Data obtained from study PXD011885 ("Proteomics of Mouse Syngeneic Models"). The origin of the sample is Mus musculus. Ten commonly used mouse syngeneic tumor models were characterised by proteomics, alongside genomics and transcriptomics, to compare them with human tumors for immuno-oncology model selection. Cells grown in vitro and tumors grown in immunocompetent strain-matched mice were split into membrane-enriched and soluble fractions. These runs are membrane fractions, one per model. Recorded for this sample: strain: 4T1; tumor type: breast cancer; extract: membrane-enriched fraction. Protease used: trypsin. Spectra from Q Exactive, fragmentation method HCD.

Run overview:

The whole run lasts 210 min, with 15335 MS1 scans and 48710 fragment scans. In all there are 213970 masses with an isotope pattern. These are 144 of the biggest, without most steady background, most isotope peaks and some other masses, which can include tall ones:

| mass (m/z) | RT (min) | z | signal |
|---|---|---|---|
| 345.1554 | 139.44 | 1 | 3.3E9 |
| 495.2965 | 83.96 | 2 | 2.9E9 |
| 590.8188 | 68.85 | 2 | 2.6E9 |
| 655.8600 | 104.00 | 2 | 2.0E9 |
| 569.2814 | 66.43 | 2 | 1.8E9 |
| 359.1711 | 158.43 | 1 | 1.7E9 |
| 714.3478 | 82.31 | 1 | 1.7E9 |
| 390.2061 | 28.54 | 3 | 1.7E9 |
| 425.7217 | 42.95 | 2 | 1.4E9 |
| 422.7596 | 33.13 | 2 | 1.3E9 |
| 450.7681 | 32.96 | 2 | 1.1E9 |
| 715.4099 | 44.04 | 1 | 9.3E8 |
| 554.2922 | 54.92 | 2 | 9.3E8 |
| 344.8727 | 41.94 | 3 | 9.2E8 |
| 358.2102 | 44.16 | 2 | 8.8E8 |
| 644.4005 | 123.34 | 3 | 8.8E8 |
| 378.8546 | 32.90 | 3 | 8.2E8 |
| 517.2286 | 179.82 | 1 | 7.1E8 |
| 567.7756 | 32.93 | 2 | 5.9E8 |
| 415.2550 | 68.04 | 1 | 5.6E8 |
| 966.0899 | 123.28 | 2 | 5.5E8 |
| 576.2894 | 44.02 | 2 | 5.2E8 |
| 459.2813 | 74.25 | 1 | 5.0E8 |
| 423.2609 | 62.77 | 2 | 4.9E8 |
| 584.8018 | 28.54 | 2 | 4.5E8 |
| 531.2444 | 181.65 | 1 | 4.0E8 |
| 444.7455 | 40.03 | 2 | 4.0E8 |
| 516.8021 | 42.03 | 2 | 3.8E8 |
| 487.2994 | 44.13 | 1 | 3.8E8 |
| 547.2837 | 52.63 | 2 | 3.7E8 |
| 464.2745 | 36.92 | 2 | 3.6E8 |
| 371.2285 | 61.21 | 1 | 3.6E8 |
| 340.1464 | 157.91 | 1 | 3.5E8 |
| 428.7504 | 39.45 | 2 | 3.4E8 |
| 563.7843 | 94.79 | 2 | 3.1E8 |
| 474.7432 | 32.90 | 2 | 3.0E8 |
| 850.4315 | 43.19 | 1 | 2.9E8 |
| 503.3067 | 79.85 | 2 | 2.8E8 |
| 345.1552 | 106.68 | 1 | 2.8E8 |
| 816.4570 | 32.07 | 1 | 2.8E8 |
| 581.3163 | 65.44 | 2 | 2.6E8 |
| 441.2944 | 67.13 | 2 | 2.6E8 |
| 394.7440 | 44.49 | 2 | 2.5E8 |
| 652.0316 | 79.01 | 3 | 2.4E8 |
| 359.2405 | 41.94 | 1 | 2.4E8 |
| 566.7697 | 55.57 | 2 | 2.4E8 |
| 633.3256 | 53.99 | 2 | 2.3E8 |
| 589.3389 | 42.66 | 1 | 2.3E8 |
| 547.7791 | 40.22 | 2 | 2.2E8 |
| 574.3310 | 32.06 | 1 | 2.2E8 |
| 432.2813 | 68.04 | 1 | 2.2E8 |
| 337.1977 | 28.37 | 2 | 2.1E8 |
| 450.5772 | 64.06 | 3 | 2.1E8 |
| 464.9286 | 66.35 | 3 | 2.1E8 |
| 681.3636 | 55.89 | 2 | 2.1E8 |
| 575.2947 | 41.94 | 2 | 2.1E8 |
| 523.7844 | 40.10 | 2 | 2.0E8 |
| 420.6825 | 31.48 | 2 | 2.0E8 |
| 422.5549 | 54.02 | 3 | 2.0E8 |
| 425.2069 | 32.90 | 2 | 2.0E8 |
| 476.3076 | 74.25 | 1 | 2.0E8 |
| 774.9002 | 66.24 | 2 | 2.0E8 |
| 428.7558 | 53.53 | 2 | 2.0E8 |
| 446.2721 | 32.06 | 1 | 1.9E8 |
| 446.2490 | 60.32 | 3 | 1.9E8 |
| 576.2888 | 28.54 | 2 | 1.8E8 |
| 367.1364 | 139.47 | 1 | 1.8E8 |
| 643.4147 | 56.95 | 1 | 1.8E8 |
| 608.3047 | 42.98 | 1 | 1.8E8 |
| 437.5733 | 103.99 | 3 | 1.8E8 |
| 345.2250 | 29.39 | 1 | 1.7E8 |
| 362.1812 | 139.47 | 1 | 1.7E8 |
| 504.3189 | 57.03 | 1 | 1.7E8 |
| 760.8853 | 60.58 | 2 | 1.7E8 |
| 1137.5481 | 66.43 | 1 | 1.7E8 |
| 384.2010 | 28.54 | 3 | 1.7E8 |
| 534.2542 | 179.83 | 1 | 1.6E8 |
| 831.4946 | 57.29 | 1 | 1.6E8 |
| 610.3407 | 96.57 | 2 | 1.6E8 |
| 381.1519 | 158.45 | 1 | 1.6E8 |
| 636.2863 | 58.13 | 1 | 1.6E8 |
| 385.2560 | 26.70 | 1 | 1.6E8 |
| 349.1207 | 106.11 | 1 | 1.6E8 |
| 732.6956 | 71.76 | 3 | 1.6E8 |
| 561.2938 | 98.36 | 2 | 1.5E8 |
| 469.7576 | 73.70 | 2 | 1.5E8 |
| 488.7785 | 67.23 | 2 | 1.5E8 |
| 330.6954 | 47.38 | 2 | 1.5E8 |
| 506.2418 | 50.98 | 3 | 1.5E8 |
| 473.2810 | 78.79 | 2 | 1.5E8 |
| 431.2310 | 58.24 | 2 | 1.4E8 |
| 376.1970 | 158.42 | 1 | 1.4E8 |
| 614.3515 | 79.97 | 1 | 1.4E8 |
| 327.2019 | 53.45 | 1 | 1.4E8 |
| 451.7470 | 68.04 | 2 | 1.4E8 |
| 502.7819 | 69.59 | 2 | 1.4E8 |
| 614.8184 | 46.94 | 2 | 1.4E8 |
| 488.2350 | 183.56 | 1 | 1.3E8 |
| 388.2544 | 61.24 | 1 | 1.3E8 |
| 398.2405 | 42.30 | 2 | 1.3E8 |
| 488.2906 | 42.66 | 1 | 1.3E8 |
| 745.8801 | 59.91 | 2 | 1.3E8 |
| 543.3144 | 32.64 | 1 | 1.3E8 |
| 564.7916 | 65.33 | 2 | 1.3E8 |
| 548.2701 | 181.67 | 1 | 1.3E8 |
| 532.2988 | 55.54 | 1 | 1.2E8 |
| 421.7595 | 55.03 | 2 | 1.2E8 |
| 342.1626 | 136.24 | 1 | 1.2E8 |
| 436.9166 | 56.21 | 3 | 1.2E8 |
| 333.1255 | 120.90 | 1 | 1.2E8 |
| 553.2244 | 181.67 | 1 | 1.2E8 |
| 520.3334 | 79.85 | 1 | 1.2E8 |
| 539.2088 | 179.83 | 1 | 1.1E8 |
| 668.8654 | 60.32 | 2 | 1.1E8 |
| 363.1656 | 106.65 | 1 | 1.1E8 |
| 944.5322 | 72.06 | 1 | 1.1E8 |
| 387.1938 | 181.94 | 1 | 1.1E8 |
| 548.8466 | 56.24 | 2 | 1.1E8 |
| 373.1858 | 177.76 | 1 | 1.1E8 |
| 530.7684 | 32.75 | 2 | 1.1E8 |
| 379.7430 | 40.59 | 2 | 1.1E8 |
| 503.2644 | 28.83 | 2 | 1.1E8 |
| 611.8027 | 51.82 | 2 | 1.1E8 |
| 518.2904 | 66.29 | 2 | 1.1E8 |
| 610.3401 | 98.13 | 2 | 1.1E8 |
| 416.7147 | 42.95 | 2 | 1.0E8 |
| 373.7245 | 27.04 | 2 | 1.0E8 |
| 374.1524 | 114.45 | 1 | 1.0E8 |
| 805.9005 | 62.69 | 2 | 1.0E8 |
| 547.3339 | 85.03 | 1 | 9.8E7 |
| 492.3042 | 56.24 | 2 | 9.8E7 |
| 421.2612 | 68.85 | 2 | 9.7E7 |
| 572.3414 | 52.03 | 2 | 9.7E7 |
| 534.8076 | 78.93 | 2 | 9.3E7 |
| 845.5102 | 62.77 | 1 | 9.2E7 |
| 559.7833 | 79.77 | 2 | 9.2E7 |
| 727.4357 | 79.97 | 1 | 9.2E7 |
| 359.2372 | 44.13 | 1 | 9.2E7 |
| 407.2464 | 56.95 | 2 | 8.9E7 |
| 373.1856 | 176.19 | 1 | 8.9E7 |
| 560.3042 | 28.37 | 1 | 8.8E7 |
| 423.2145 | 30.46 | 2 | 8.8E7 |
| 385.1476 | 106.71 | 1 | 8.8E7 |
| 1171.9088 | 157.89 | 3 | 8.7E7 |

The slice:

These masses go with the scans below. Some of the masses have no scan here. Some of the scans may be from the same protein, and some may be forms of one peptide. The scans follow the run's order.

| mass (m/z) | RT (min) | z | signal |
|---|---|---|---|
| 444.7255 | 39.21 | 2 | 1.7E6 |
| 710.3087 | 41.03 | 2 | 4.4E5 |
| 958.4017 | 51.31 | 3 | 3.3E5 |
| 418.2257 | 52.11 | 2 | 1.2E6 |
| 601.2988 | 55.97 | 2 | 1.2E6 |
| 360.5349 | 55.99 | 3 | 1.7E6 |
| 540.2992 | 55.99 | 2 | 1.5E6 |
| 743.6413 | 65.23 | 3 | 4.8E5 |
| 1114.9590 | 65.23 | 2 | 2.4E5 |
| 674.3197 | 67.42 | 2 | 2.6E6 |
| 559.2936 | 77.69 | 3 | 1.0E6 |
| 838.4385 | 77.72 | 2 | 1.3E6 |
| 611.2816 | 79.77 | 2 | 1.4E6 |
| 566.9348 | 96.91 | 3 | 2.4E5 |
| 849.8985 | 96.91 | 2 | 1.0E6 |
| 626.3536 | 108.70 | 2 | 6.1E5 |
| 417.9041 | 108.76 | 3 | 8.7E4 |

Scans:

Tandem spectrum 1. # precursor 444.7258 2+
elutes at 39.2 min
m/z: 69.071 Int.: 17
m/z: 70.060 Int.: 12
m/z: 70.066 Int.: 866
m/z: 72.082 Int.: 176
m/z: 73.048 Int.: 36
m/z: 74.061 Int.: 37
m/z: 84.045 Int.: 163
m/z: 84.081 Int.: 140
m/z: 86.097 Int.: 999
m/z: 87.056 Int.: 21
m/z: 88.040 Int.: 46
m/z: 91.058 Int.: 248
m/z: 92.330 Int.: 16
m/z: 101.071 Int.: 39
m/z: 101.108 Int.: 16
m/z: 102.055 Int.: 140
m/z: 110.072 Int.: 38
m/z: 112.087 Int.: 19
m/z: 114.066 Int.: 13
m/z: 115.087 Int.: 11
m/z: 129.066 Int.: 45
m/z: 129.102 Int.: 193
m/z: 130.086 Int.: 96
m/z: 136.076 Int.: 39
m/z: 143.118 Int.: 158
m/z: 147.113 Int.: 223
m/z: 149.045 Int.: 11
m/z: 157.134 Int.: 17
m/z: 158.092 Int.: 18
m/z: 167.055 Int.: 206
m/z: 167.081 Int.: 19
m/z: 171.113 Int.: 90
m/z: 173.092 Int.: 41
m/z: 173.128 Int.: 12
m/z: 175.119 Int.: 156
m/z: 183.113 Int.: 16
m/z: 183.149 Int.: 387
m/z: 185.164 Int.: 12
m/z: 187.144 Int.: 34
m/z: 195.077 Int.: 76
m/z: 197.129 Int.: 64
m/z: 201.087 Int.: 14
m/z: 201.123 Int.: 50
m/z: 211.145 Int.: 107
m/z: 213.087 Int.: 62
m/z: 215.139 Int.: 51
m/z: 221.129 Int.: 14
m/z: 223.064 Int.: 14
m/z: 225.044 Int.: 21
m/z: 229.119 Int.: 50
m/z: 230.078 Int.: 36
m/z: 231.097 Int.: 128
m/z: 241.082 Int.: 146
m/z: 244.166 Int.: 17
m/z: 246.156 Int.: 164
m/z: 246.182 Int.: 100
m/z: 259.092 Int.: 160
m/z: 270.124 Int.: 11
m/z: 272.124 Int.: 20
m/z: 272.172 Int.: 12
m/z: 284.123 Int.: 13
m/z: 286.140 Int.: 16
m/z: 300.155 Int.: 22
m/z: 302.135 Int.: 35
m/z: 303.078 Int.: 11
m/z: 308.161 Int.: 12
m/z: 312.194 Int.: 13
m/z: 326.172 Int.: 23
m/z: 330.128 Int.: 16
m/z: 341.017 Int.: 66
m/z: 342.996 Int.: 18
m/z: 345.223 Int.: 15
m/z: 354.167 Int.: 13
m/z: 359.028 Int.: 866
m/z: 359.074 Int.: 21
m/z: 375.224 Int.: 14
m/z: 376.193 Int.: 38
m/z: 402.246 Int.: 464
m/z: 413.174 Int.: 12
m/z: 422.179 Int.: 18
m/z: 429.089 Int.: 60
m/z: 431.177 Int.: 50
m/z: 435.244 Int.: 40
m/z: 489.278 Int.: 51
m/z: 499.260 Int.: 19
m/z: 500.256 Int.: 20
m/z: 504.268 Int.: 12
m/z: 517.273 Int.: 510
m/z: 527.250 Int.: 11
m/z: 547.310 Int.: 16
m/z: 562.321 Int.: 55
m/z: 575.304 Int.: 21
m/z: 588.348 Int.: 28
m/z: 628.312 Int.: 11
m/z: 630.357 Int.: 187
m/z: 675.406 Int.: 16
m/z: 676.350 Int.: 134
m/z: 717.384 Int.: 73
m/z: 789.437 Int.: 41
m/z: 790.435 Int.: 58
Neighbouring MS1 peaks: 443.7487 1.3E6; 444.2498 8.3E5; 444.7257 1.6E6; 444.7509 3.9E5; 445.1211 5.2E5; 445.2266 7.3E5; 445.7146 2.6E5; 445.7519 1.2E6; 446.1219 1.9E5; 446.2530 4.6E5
Explained peaks:
m/z 175.119: y1 +R
m/z 246.156: y2 +A
m/z 345.223: y3 +V
m/z 402.246: y4 +G
m/z 517.273: y5 +D
m/z 630.357: y6 +I
m/z 259.092: b2 +EE
m/z 158.092: y1-NH3
m/z 499.260: y5-H2O
m/z 241.082: b2-H2O
m/z 354.167: b3-H2O
m/z 102.055: a1
m/z 231.097: a2
m/z 272.124: internal DGV
m/z 286.140: internal IDG
m/z 72.082: imm V
m/z 84.045: imm E-H2O
m/z 86.097: imm L/I
m/z 88.040: imm D
m/z 112.087: imm R-NH3
Rank 1: EEIDGVAR
Estimated confidence: 99%
From: Protein SCO1 homolog, mitochondrial (Sco1, Q5SUC9)
Apparently also in the isolation window: AVEVISNR/2 at m/z 444.25, with b2 171.113, b3 300.155, y3 376.193, y4 489.278, y5 588.348, y6 717.384

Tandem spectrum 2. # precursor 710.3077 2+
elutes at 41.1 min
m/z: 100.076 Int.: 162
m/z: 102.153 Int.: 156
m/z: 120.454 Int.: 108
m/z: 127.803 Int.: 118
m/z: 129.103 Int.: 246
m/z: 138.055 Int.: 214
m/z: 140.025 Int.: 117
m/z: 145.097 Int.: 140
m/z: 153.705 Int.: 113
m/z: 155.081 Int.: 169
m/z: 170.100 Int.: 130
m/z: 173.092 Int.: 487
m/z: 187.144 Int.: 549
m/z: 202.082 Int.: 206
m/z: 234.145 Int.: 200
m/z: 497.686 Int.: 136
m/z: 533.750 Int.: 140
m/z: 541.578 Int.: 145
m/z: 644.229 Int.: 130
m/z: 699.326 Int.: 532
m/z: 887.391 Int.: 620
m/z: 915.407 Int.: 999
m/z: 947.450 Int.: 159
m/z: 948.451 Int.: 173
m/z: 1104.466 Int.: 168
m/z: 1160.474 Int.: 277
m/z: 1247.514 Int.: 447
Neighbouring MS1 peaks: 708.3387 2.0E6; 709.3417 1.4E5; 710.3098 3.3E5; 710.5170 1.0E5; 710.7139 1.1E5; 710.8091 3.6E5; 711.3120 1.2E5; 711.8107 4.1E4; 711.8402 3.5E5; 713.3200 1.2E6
Explained peaks:
m/z 234.145: y2 +SK
m/z 699.326: y7
m/z 915.407: y9 +SE
m/z 1160.474: y12 +GGM
m/z 1247.514: y13 +S
m/z 173.092: b2 +AT
m/z 129.103: y1-H2O
m/z 155.081: b2-H2O
m/z 145.097: a2
m/z 202.082: internal SGG
Rank 1: ATSGGMSESSSGFSK
Estimated confidence: 90%
From: Serine/threonine-protein kinase Chk1 (Chek1, O35280)

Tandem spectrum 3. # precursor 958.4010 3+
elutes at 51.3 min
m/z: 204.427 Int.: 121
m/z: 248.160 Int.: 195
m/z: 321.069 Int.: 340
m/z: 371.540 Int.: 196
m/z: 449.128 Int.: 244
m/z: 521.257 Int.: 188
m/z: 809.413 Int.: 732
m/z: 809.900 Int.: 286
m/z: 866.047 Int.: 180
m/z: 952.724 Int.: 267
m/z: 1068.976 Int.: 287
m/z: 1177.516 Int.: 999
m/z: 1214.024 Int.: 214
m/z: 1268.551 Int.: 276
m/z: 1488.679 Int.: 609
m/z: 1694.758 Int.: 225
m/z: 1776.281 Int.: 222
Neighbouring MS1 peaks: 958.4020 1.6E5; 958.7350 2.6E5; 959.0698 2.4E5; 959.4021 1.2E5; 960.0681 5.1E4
Explained peaks:
m/z 248.160: y2 +TK
m/z 521.257: y5 +GTD
m/z 1488.679: y15
m/z 1177.516: y23++
m/z 321.069: b2 +C[Carbamidomethyl]C[Carbamidomethyl]
m/z 449.128: b3 +Q
m/z 1268.551: y25-NH3++
m/z 952.724: parent-NH3+++
Rank 1: C[Carbamidomethyl]C[Carbamidomethyl]QAGC[Carbamidomethyl]SSVC[Carbamidomethyl]SKPNGPSEGELSGTDTK
Estimated confidence: 90%
From: WAP four-disulfide core domain protein 2 (Wfdc2, Q9DAU7)

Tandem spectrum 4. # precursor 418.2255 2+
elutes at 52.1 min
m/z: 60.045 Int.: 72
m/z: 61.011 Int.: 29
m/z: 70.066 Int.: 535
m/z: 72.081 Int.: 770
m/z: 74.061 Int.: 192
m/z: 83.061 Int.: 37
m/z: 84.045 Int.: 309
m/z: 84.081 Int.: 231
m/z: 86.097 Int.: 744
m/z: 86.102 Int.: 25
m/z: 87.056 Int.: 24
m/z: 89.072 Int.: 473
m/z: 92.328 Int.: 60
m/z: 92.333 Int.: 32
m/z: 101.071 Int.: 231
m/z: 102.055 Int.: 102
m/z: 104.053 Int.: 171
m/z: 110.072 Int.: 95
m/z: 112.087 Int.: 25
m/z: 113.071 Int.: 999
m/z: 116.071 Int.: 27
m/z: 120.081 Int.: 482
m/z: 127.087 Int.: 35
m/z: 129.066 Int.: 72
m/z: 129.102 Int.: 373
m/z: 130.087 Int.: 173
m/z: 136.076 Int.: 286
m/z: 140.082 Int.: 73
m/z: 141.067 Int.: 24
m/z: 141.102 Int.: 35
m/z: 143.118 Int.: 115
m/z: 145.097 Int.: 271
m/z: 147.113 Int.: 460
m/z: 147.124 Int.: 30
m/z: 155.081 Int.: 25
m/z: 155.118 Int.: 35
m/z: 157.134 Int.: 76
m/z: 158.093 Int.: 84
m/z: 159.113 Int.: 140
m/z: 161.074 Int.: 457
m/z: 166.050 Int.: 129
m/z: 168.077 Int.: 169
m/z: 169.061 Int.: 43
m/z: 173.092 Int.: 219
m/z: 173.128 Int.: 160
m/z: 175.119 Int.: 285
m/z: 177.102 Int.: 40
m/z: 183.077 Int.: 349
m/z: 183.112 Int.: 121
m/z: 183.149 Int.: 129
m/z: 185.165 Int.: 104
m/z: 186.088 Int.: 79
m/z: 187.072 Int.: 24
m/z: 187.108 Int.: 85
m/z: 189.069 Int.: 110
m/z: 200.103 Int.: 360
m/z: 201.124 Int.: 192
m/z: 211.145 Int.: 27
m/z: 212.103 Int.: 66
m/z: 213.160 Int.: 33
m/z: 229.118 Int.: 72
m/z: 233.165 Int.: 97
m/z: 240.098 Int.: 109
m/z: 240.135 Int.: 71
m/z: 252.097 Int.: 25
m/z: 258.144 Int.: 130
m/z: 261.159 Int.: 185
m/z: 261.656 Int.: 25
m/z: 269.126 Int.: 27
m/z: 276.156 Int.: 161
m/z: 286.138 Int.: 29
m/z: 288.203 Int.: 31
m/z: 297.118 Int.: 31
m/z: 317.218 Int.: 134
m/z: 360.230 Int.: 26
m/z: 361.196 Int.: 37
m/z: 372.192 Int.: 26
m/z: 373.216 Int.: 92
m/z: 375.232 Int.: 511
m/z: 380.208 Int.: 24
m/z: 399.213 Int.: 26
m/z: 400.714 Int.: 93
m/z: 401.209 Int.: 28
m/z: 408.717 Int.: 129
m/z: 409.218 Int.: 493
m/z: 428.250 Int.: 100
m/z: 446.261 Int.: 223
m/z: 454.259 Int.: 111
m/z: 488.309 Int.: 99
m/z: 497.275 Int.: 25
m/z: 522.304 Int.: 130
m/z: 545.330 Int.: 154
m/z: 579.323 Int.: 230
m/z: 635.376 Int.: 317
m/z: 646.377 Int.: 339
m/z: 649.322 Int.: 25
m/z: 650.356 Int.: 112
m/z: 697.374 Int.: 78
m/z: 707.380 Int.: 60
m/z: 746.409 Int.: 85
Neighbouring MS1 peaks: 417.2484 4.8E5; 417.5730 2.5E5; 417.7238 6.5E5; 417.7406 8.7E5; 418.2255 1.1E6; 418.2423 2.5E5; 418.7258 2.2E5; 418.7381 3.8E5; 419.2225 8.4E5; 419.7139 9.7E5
Explained peaks:
m/z 175.119: y1 +R
m/z 288.203: y2 +L
m/z 375.232: y3 +S
m/z 522.304: y4 +F
m/z 261.656: y4++
m/z 579.323: y5 +G
m/z 650.356: y6 +A
m/z 707.380: y7 +G
m/z 186.088: b2 +QG
m/z 168.077: b2-H2O
m/z 169.061: b2-NH3
m/z 240.098: b3-NH3
m/z 297.118: b4-NH3
m/z 101.071: a1
m/z 158.093: a2
m/z 409.218: parent-H2O++
m/z 60.045: imm S
m/z 84.045: imm Q-NH3
m/z 86.097: imm L/I
m/z 112.087: imm R-NH3
m/z 120.081: imm F
Rank 1: QGAGFSLR
Estimated confidence: 99%
From: Neuropilin-2 (Nrp2, O35375)

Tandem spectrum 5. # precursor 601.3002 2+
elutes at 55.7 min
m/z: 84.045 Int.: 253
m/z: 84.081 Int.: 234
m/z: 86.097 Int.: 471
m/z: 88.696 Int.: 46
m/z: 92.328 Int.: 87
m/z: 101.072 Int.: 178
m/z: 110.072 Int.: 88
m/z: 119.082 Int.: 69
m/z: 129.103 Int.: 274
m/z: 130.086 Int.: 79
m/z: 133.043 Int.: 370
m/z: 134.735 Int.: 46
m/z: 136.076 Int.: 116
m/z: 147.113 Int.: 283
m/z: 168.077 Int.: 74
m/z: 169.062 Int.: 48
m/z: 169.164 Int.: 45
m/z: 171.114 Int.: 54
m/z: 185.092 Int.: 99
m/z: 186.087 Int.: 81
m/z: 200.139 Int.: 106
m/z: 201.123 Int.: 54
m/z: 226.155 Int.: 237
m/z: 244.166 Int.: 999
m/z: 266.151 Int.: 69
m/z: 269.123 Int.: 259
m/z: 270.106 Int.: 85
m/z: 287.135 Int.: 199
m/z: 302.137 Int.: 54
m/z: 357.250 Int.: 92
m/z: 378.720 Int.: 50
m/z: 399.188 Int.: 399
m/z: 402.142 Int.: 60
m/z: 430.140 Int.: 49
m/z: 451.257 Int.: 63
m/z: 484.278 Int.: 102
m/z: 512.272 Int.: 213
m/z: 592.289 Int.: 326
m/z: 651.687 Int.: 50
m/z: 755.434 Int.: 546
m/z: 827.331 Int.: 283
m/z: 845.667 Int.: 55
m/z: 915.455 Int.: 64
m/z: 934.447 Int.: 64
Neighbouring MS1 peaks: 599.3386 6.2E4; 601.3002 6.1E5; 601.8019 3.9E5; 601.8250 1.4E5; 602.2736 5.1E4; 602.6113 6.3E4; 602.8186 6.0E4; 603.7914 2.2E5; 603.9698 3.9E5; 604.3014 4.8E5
Explained peaks:
m/z 147.113: y1 +K
m/z 244.166: y2 +P
m/z 357.250: y3 +I
m/z 755.434: y7
m/z 915.455: y8 +C[Carbamidomethyl]
m/z 186.087: b2 +QG
m/z 287.135: b3 +T
m/z 129.103: y1-H2O
m/z 130.086: y1-NH3
m/z 226.155: y2-H2O
m/z 168.077: b2-H2O
m/z 169.062: b2-NH3
m/z 269.123: b3-H2O
m/z 270.106: b3-NH3
m/z 430.140: b4-NH3
m/z 827.331: b8-H2O
m/z 101.072: a1
m/z 592.289: parent-H2O++
m/z 185.092: internal PS
m/z 302.137: internal SVD
m/z 399.188: internal PSVD
m/z 512.272: internal PSVDI
m/z 84.045: imm Q-NH3
m/z 84.081: imm K-NH3
m/z 86.097: imm L/I
m/z 133.043: imm C(cam)
Rank 1: QGTC[Carbamidomethyl]PSVDIPK
Estimated confidence: 99%
From: WAP four-disulfide core domain protein 2 (Wfdc2, Q9DAU7)

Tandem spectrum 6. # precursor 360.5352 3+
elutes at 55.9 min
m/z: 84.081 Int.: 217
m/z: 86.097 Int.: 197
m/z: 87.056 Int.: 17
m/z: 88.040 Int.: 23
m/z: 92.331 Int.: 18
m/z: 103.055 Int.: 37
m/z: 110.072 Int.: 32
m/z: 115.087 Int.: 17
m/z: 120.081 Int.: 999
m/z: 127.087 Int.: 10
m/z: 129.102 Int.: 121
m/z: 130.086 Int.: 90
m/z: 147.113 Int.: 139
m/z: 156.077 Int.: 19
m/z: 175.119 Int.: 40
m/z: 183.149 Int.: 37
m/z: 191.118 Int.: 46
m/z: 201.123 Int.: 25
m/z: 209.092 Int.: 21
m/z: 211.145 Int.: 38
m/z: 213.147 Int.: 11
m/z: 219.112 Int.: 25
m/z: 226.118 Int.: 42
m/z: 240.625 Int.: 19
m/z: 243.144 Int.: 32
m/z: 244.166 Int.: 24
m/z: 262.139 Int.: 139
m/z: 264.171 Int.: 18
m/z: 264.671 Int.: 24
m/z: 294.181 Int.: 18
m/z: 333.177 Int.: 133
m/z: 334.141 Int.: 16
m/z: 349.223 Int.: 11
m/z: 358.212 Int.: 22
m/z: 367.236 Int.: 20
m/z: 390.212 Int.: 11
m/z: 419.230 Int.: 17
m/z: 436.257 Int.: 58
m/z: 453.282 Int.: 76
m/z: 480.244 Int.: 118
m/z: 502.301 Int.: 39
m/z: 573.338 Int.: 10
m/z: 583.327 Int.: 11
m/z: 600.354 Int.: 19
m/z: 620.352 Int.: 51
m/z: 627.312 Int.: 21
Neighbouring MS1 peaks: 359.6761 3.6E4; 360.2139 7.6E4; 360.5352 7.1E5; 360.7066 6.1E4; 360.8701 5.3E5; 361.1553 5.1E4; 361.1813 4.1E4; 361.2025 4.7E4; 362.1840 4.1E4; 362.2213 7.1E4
Explained peaks:
m/z 147.113: y1 +K
m/z 262.139: y2 +D
m/z 333.177: y3 +A
m/z 480.244: y4 +F
m/z 240.625: y4++
m/z 627.312: y5 +F
m/z 419.230: y7++ +PL
m/z 243.144: b2 +NK
m/z 453.282: b4 +PL
m/z 600.354: b5 +F
m/z 129.102: y1-H2O
m/z 130.086: y1-NH3
m/z 226.118: b2-NH3
m/z 436.257: b4-NH3
m/z 583.327: b5-NH3
m/z 87.056: a1
m/z 183.149: internal PL-CO
m/z 191.118: internal FA-CO
m/z 211.145: internal PL
m/z 219.112: internal FA
m/z 334.141: internal FAD
m/z 358.212: internal PLF
m/z 84.081: imm K-NH3
m/z 86.097: imm L/I
m/z 88.040: imm D
m/z 120.081: imm F
Rank 1: NKPLFFADK
Estimated confidence: 99%
From: Annexin A6 (Anxa6, P14824)

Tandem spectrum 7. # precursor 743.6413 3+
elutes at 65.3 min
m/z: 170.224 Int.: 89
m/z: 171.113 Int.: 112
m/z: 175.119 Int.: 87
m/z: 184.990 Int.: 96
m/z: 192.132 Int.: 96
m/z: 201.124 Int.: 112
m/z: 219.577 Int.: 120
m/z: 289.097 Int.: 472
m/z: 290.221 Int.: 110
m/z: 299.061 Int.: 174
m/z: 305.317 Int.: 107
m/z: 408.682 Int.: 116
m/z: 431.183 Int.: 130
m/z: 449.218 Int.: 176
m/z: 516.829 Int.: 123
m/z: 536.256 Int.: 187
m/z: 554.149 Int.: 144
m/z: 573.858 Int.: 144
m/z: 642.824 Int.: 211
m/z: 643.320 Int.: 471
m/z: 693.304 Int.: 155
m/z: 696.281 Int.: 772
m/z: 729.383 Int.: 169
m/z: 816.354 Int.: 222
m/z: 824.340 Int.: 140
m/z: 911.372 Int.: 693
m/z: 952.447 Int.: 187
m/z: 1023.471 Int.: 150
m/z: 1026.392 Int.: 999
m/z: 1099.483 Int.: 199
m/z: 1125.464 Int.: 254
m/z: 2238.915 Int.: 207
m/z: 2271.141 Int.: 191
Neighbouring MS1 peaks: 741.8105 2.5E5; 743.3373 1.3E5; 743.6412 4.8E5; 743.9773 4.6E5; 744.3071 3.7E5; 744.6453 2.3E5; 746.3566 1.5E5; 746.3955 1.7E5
Explained peaks:
m/z 449.218: y4
m/z 536.256: y5 +S
m/z 696.281: y6 +C[Carbamidomethyl]
m/z 824.340: y7 +Q
m/z 911.372: y8 +S
m/z 1026.392: y9 +D
m/z 1125.464: y10 +V
m/z 171.113: b2 +LG
m/z 816.354: b7
m/z 289.097: internal QC[Carbamidomethyl]
Rank 1: LGLC[Carbamidomethyl]EDQC[Carbamidomethyl]QVDSQC[Carbamidomethyl]SGNMK
Estimated confidence: 99%
From: WAP four-disulfide core domain protein 2 (Wfdc2, Q9DAU7)

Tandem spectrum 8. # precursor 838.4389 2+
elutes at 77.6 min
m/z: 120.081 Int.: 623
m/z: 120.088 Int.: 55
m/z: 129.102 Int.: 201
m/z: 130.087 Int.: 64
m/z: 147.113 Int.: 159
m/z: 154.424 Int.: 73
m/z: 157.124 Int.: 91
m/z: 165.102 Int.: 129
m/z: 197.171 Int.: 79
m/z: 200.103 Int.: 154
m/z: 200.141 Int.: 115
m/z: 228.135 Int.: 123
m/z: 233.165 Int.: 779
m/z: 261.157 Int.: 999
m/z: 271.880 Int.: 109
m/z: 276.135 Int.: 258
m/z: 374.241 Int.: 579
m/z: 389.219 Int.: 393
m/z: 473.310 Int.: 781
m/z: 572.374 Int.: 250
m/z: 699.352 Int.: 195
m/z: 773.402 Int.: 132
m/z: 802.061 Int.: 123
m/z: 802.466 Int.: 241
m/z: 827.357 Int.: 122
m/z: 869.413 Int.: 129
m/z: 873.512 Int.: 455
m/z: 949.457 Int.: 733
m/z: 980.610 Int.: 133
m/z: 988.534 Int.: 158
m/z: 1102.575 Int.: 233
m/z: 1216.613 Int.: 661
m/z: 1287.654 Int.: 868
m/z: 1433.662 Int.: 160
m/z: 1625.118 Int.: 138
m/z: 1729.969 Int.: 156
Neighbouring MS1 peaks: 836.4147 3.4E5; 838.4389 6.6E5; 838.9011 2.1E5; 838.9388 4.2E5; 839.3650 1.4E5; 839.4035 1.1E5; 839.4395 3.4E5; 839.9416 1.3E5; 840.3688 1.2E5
Explained peaks:
m/z 147.113: y1 +K
m/z 374.241: y3 +LN
m/z 473.310: y4 +V
m/z 572.374: y5 +V
m/z 802.466: y7 +TE
m/z 873.512: y8 +A
m/z 988.534: y9 +D
m/z 1102.575: y10 +N
m/z 1216.613: y11 +N
m/z 1287.654: y12 +A
m/z 261.157: b2 +IF
m/z 389.219: b3 +Q
m/z 129.102: y1-H2O
m/z 130.087: y1-NH3
m/z 699.352: y13-H2O++
m/z 233.165: a2
m/z 200.103: internal QA
m/z 200.141: internal LN-CO
m/z 228.135: internal LN
m/z 276.135: internal FQ
m/z 120.081: imm F
Rank 1: IFQANNDATEVVLNK
Estimated confidence: 99%
From: Neuropilin-2 (Nrp2, O35375)

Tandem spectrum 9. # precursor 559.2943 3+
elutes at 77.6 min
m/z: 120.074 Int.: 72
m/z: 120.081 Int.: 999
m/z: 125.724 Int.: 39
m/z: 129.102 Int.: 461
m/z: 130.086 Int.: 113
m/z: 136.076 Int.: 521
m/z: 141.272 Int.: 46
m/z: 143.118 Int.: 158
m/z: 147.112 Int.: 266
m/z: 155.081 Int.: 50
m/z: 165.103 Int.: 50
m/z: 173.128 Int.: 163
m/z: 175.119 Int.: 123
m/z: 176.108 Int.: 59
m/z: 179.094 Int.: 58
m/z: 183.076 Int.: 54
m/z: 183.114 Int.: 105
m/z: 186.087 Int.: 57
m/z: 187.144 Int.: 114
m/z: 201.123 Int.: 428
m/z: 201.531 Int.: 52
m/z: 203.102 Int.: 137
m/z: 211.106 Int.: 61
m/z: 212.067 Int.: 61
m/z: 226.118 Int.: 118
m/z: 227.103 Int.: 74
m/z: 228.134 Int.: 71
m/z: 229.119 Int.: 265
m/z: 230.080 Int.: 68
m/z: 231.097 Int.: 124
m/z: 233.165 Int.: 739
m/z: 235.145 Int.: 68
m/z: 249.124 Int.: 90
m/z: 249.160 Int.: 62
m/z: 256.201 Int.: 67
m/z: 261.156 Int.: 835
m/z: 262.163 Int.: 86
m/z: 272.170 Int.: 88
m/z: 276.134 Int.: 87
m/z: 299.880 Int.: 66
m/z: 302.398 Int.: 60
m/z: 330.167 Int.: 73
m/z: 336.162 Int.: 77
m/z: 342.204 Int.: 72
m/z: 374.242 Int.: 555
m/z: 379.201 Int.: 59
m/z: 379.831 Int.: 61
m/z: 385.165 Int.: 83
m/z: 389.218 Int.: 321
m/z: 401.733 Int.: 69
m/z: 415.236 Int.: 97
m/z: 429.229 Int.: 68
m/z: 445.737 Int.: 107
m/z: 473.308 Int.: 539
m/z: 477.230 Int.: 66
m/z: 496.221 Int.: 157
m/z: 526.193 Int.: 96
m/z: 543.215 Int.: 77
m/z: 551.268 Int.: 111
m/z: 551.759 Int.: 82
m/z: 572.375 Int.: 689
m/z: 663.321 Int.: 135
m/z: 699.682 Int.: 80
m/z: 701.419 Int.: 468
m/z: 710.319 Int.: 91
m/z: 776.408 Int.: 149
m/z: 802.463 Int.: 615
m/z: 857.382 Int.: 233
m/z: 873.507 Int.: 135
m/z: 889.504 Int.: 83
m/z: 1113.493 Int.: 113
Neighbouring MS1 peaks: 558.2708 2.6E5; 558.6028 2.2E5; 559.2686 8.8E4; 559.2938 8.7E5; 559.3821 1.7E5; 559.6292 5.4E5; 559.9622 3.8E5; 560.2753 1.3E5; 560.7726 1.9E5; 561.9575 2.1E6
Same neutral mass as scan 8, at another charge and at about the same time. Shared peaks include that scan's b2, b3, y1, y3, y4, y5, y7 and y8.
Explained peaks:
m/z 147.112: y1 +K
m/z 374.242: y3 +LN
m/z 473.308: y4 +V
m/z 572.375: y5 +V
m/z 701.419: y6 +E
m/z 802.463: y7 +T
m/z 401.733: y7++
m/z 873.507: y8 +A
m/z 261.156: b2 +IF
m/z 389.218: b3 +Q
m/z 129.102: y1-H2O
m/z 130.086: y1-NH3
m/z 342.204: y6-H2O++
m/z 857.382: b8-NH3
m/z 233.165: a2
m/z 186.087: internal AN
m/z 201.123: internal EV-CO
m/z 203.102: internal TE-CO
m/z 211.106: internal EV-H2O
m/z 228.134: internal LN
m/z 229.119: internal EV
m/z 231.097: internal TE
m/z 276.134: internal FQ
m/z 330.167: internal TEV
m/z 120.081: imm F
Rank 1: IFQANNDATEVVLNK
Estimated confidence: 99%
From: Neuropilin-2 (Nrp2, O35375)

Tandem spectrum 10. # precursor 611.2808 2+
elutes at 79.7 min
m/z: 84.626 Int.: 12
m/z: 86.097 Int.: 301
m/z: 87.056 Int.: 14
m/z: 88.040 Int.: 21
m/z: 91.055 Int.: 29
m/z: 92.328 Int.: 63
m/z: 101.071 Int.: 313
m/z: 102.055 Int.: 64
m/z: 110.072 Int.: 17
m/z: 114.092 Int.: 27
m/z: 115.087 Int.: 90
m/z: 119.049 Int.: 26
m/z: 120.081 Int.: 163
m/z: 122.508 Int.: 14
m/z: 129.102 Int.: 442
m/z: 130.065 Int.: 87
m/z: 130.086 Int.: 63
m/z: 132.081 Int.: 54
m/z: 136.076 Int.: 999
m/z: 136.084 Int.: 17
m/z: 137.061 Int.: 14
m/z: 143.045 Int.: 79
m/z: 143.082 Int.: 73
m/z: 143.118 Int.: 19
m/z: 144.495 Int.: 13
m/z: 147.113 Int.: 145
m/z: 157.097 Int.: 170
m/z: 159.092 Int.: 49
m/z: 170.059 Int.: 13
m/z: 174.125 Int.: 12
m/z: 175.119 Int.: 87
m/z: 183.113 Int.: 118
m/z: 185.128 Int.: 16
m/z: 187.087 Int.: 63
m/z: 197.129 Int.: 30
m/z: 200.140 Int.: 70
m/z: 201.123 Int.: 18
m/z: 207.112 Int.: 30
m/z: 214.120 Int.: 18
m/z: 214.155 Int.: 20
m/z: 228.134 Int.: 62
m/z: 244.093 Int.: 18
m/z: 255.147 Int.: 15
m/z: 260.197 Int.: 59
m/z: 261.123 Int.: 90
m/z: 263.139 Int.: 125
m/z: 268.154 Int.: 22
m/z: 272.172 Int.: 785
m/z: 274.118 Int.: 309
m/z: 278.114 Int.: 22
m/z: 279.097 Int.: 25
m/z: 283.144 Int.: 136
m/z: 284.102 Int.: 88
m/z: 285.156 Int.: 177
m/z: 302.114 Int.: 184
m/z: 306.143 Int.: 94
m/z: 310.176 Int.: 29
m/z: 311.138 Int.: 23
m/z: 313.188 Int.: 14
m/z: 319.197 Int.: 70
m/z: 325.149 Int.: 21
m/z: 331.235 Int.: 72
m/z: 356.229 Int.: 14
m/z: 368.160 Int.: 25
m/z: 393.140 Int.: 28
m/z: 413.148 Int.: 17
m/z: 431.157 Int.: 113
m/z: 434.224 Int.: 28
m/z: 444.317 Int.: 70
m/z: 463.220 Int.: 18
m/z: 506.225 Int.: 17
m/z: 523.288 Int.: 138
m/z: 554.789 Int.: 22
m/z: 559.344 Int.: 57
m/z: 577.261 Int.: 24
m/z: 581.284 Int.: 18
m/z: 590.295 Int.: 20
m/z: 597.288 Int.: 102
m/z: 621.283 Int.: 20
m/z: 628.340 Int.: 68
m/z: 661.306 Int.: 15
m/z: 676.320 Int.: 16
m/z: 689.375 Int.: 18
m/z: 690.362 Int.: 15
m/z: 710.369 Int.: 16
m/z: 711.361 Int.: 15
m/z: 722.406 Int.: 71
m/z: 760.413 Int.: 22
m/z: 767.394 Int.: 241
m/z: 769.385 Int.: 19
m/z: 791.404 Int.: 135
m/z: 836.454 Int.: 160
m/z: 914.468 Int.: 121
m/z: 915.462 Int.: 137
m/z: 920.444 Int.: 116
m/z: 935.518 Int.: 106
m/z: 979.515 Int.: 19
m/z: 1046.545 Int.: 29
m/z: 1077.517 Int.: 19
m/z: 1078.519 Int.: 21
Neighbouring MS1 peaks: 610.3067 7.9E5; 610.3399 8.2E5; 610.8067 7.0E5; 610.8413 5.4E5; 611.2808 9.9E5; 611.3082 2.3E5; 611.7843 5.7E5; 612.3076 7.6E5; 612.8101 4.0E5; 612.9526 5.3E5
Explained peaks:
m/z 175.119: y1 +R
m/z 272.172: y2 +P
m/z 628.340: y5 +IQD
m/z 791.404: y6 +Y
m/z 920.444: y7 +E
m/z 302.114: b2 +DW
m/z 431.157: b3 +E
m/z 255.147: y2-NH3
m/z 284.102: b2-H2O
m/z 413.148: b3-H2O
m/z 88.040: a1
m/z 274.118: a2
m/z 86.097: imm L/I
m/z 101.071: imm Q
m/z 102.055: imm E
m/z 136.076: imm Y
m/z 159.092: imm W
Rank 1: DWEYIQDPR
Estimated confidence: 98%
From: Neuropilin-2 (Nrp2, O35375)
Apparently also in the isolation window: GVQVNYDLALK/2 at m/z 610.34, with y1 147.113, b2 157.097, y2 260.197, b3 285.156, y3 331.235, y4 444.317, y5 559.344, y6 722.406, y7 836.454, y8 935.518

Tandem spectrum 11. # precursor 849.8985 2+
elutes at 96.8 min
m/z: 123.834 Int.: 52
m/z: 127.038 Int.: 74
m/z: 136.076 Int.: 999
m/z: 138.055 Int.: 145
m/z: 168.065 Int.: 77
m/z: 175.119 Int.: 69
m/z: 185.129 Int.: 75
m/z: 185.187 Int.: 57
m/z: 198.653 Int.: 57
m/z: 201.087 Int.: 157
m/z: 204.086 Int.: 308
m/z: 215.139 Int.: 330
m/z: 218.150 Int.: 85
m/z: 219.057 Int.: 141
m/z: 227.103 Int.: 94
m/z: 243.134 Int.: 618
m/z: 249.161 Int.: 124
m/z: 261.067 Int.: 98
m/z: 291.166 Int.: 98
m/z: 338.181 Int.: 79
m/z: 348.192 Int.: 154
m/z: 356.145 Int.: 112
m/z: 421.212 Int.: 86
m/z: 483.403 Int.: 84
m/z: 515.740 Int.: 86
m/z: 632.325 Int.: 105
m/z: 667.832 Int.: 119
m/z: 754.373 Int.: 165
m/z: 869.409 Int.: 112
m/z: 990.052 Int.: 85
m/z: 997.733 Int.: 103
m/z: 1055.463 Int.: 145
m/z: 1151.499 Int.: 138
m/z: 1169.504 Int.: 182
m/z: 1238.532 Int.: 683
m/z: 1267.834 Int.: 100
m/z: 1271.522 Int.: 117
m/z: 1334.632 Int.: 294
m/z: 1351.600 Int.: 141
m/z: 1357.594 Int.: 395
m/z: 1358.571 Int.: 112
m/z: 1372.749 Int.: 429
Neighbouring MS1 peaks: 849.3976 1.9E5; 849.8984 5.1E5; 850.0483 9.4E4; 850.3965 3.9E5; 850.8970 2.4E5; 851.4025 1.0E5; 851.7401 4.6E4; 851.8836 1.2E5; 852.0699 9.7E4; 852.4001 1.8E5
Explained peaks:
m/z 175.119: y1 +R
m/z 338.181: y2 +Y
m/z 754.373: y5 +WMV
m/z 869.409: y6 +D
m/z 1055.463: y8 +GE
m/z 1169.504: y9 +N
m/z 1357.594: y11 +ST
m/z 243.134: b2 +LE
m/z 1151.499: y9-H2O
m/z 215.139: a2
m/z 136.076: imm Y
Rank 1: LEVSTNGEDWMVYR
Estimated confidence: 99%
From: Neuropilin-2 (Nrp2, O35375)

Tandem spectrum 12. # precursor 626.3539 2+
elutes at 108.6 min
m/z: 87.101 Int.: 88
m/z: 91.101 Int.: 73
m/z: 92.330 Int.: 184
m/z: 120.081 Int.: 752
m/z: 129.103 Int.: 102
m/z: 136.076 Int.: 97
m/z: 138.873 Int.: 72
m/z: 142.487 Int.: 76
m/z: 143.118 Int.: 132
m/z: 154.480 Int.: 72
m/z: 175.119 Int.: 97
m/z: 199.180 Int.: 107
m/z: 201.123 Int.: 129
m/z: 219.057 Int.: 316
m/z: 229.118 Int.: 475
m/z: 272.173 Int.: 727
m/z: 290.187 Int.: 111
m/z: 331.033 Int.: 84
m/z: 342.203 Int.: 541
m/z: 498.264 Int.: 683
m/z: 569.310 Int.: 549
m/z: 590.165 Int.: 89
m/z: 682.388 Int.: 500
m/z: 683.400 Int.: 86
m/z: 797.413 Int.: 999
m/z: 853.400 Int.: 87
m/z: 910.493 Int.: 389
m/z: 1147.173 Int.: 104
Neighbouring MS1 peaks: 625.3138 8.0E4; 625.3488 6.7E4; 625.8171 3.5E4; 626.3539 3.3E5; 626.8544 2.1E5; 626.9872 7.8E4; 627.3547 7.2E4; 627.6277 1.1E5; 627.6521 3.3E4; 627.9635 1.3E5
Explained peaks:
m/z 175.119: y1 +R
m/z 272.173: y2 +P
m/z 498.264: y4 +PE
m/z 569.310: y5 +A
m/z 682.388: y6 +L
m/z 797.413: y7 +D
m/z 910.493: y8 +L
m/z 229.118: b2 +LD
m/z 342.203: b3 +L
m/z 683.400: b6 +LDL
m/z 201.123: a2
Rank 1: LDLLDLAPEPR
Estimated confidence: 99%
From: Beta-1,4 N-acetylgalactosaminyltransferase 1 (B4galnt1, Q09200)

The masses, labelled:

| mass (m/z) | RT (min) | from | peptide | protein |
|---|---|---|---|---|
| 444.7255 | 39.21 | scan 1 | EEIDGVAR | Sco1 |
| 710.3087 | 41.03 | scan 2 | ATSGGMSESSSGFSK | Chek1 |
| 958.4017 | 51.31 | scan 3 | C[Carbamidomethyl]C[Carbamidomethyl]QAGC[Carbamidomethyl]SSVC[Carbamidomethyl]SKPNGPSEGELSGTDTK | Wfdc2 |
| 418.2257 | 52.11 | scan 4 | QGAGFSLR | Nrp2 |
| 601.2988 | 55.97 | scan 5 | QGTC[Carbamidomethyl]PSVDIPK | Wfdc2 |
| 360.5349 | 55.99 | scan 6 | NKPLFFADK | Anxa6 |
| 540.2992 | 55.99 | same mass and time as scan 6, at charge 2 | NKPLFFADK | Anxa6 |
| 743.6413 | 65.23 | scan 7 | LGLC[Carbamidomethyl]EDQC[Carbamidomethyl]QVDSQC[Carbamidomethyl]SGNMK | Wfdc2 |
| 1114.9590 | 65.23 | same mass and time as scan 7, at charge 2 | LGLC[Carbamidomethyl]EDQC[Carbamidomethyl]QVDSQC[Carbamidomethyl]SGNMK | Wfdc2 |
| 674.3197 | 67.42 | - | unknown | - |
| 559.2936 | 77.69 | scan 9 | IFQANNDATEVVLNK | Nrp2 |
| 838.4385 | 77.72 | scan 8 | IFQANNDATEVVLNK | Nrp2 |
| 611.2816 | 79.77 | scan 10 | DWEYIQDPR | Nrp2 |
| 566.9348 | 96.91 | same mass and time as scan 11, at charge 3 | LEVSTNGEDWMVYR | Nrp2 |
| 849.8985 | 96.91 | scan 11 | LEVSTNGEDWMVYR | Nrp2 |
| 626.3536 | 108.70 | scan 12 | LDLLDLAPEPR | B4galnt1 |
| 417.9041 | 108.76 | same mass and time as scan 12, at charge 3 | LDLLDLAPEPR | B4galnt1 |

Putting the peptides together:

- Scans 3, 5 and 7: 3 peptides of WAP four-disulfide core domain protein 2 (Wfdc2, Q9DAU7). These scans cover residues 61-87 and 129-158 of its 174 residues.
- Scans 4, 8, 9, 10 and 11: 4 peptides of Neuropilin-2 (Nrp2, O35375). These scans cover residues 131-138, 363-376, 383-397 and 534-542 of its 931 residues.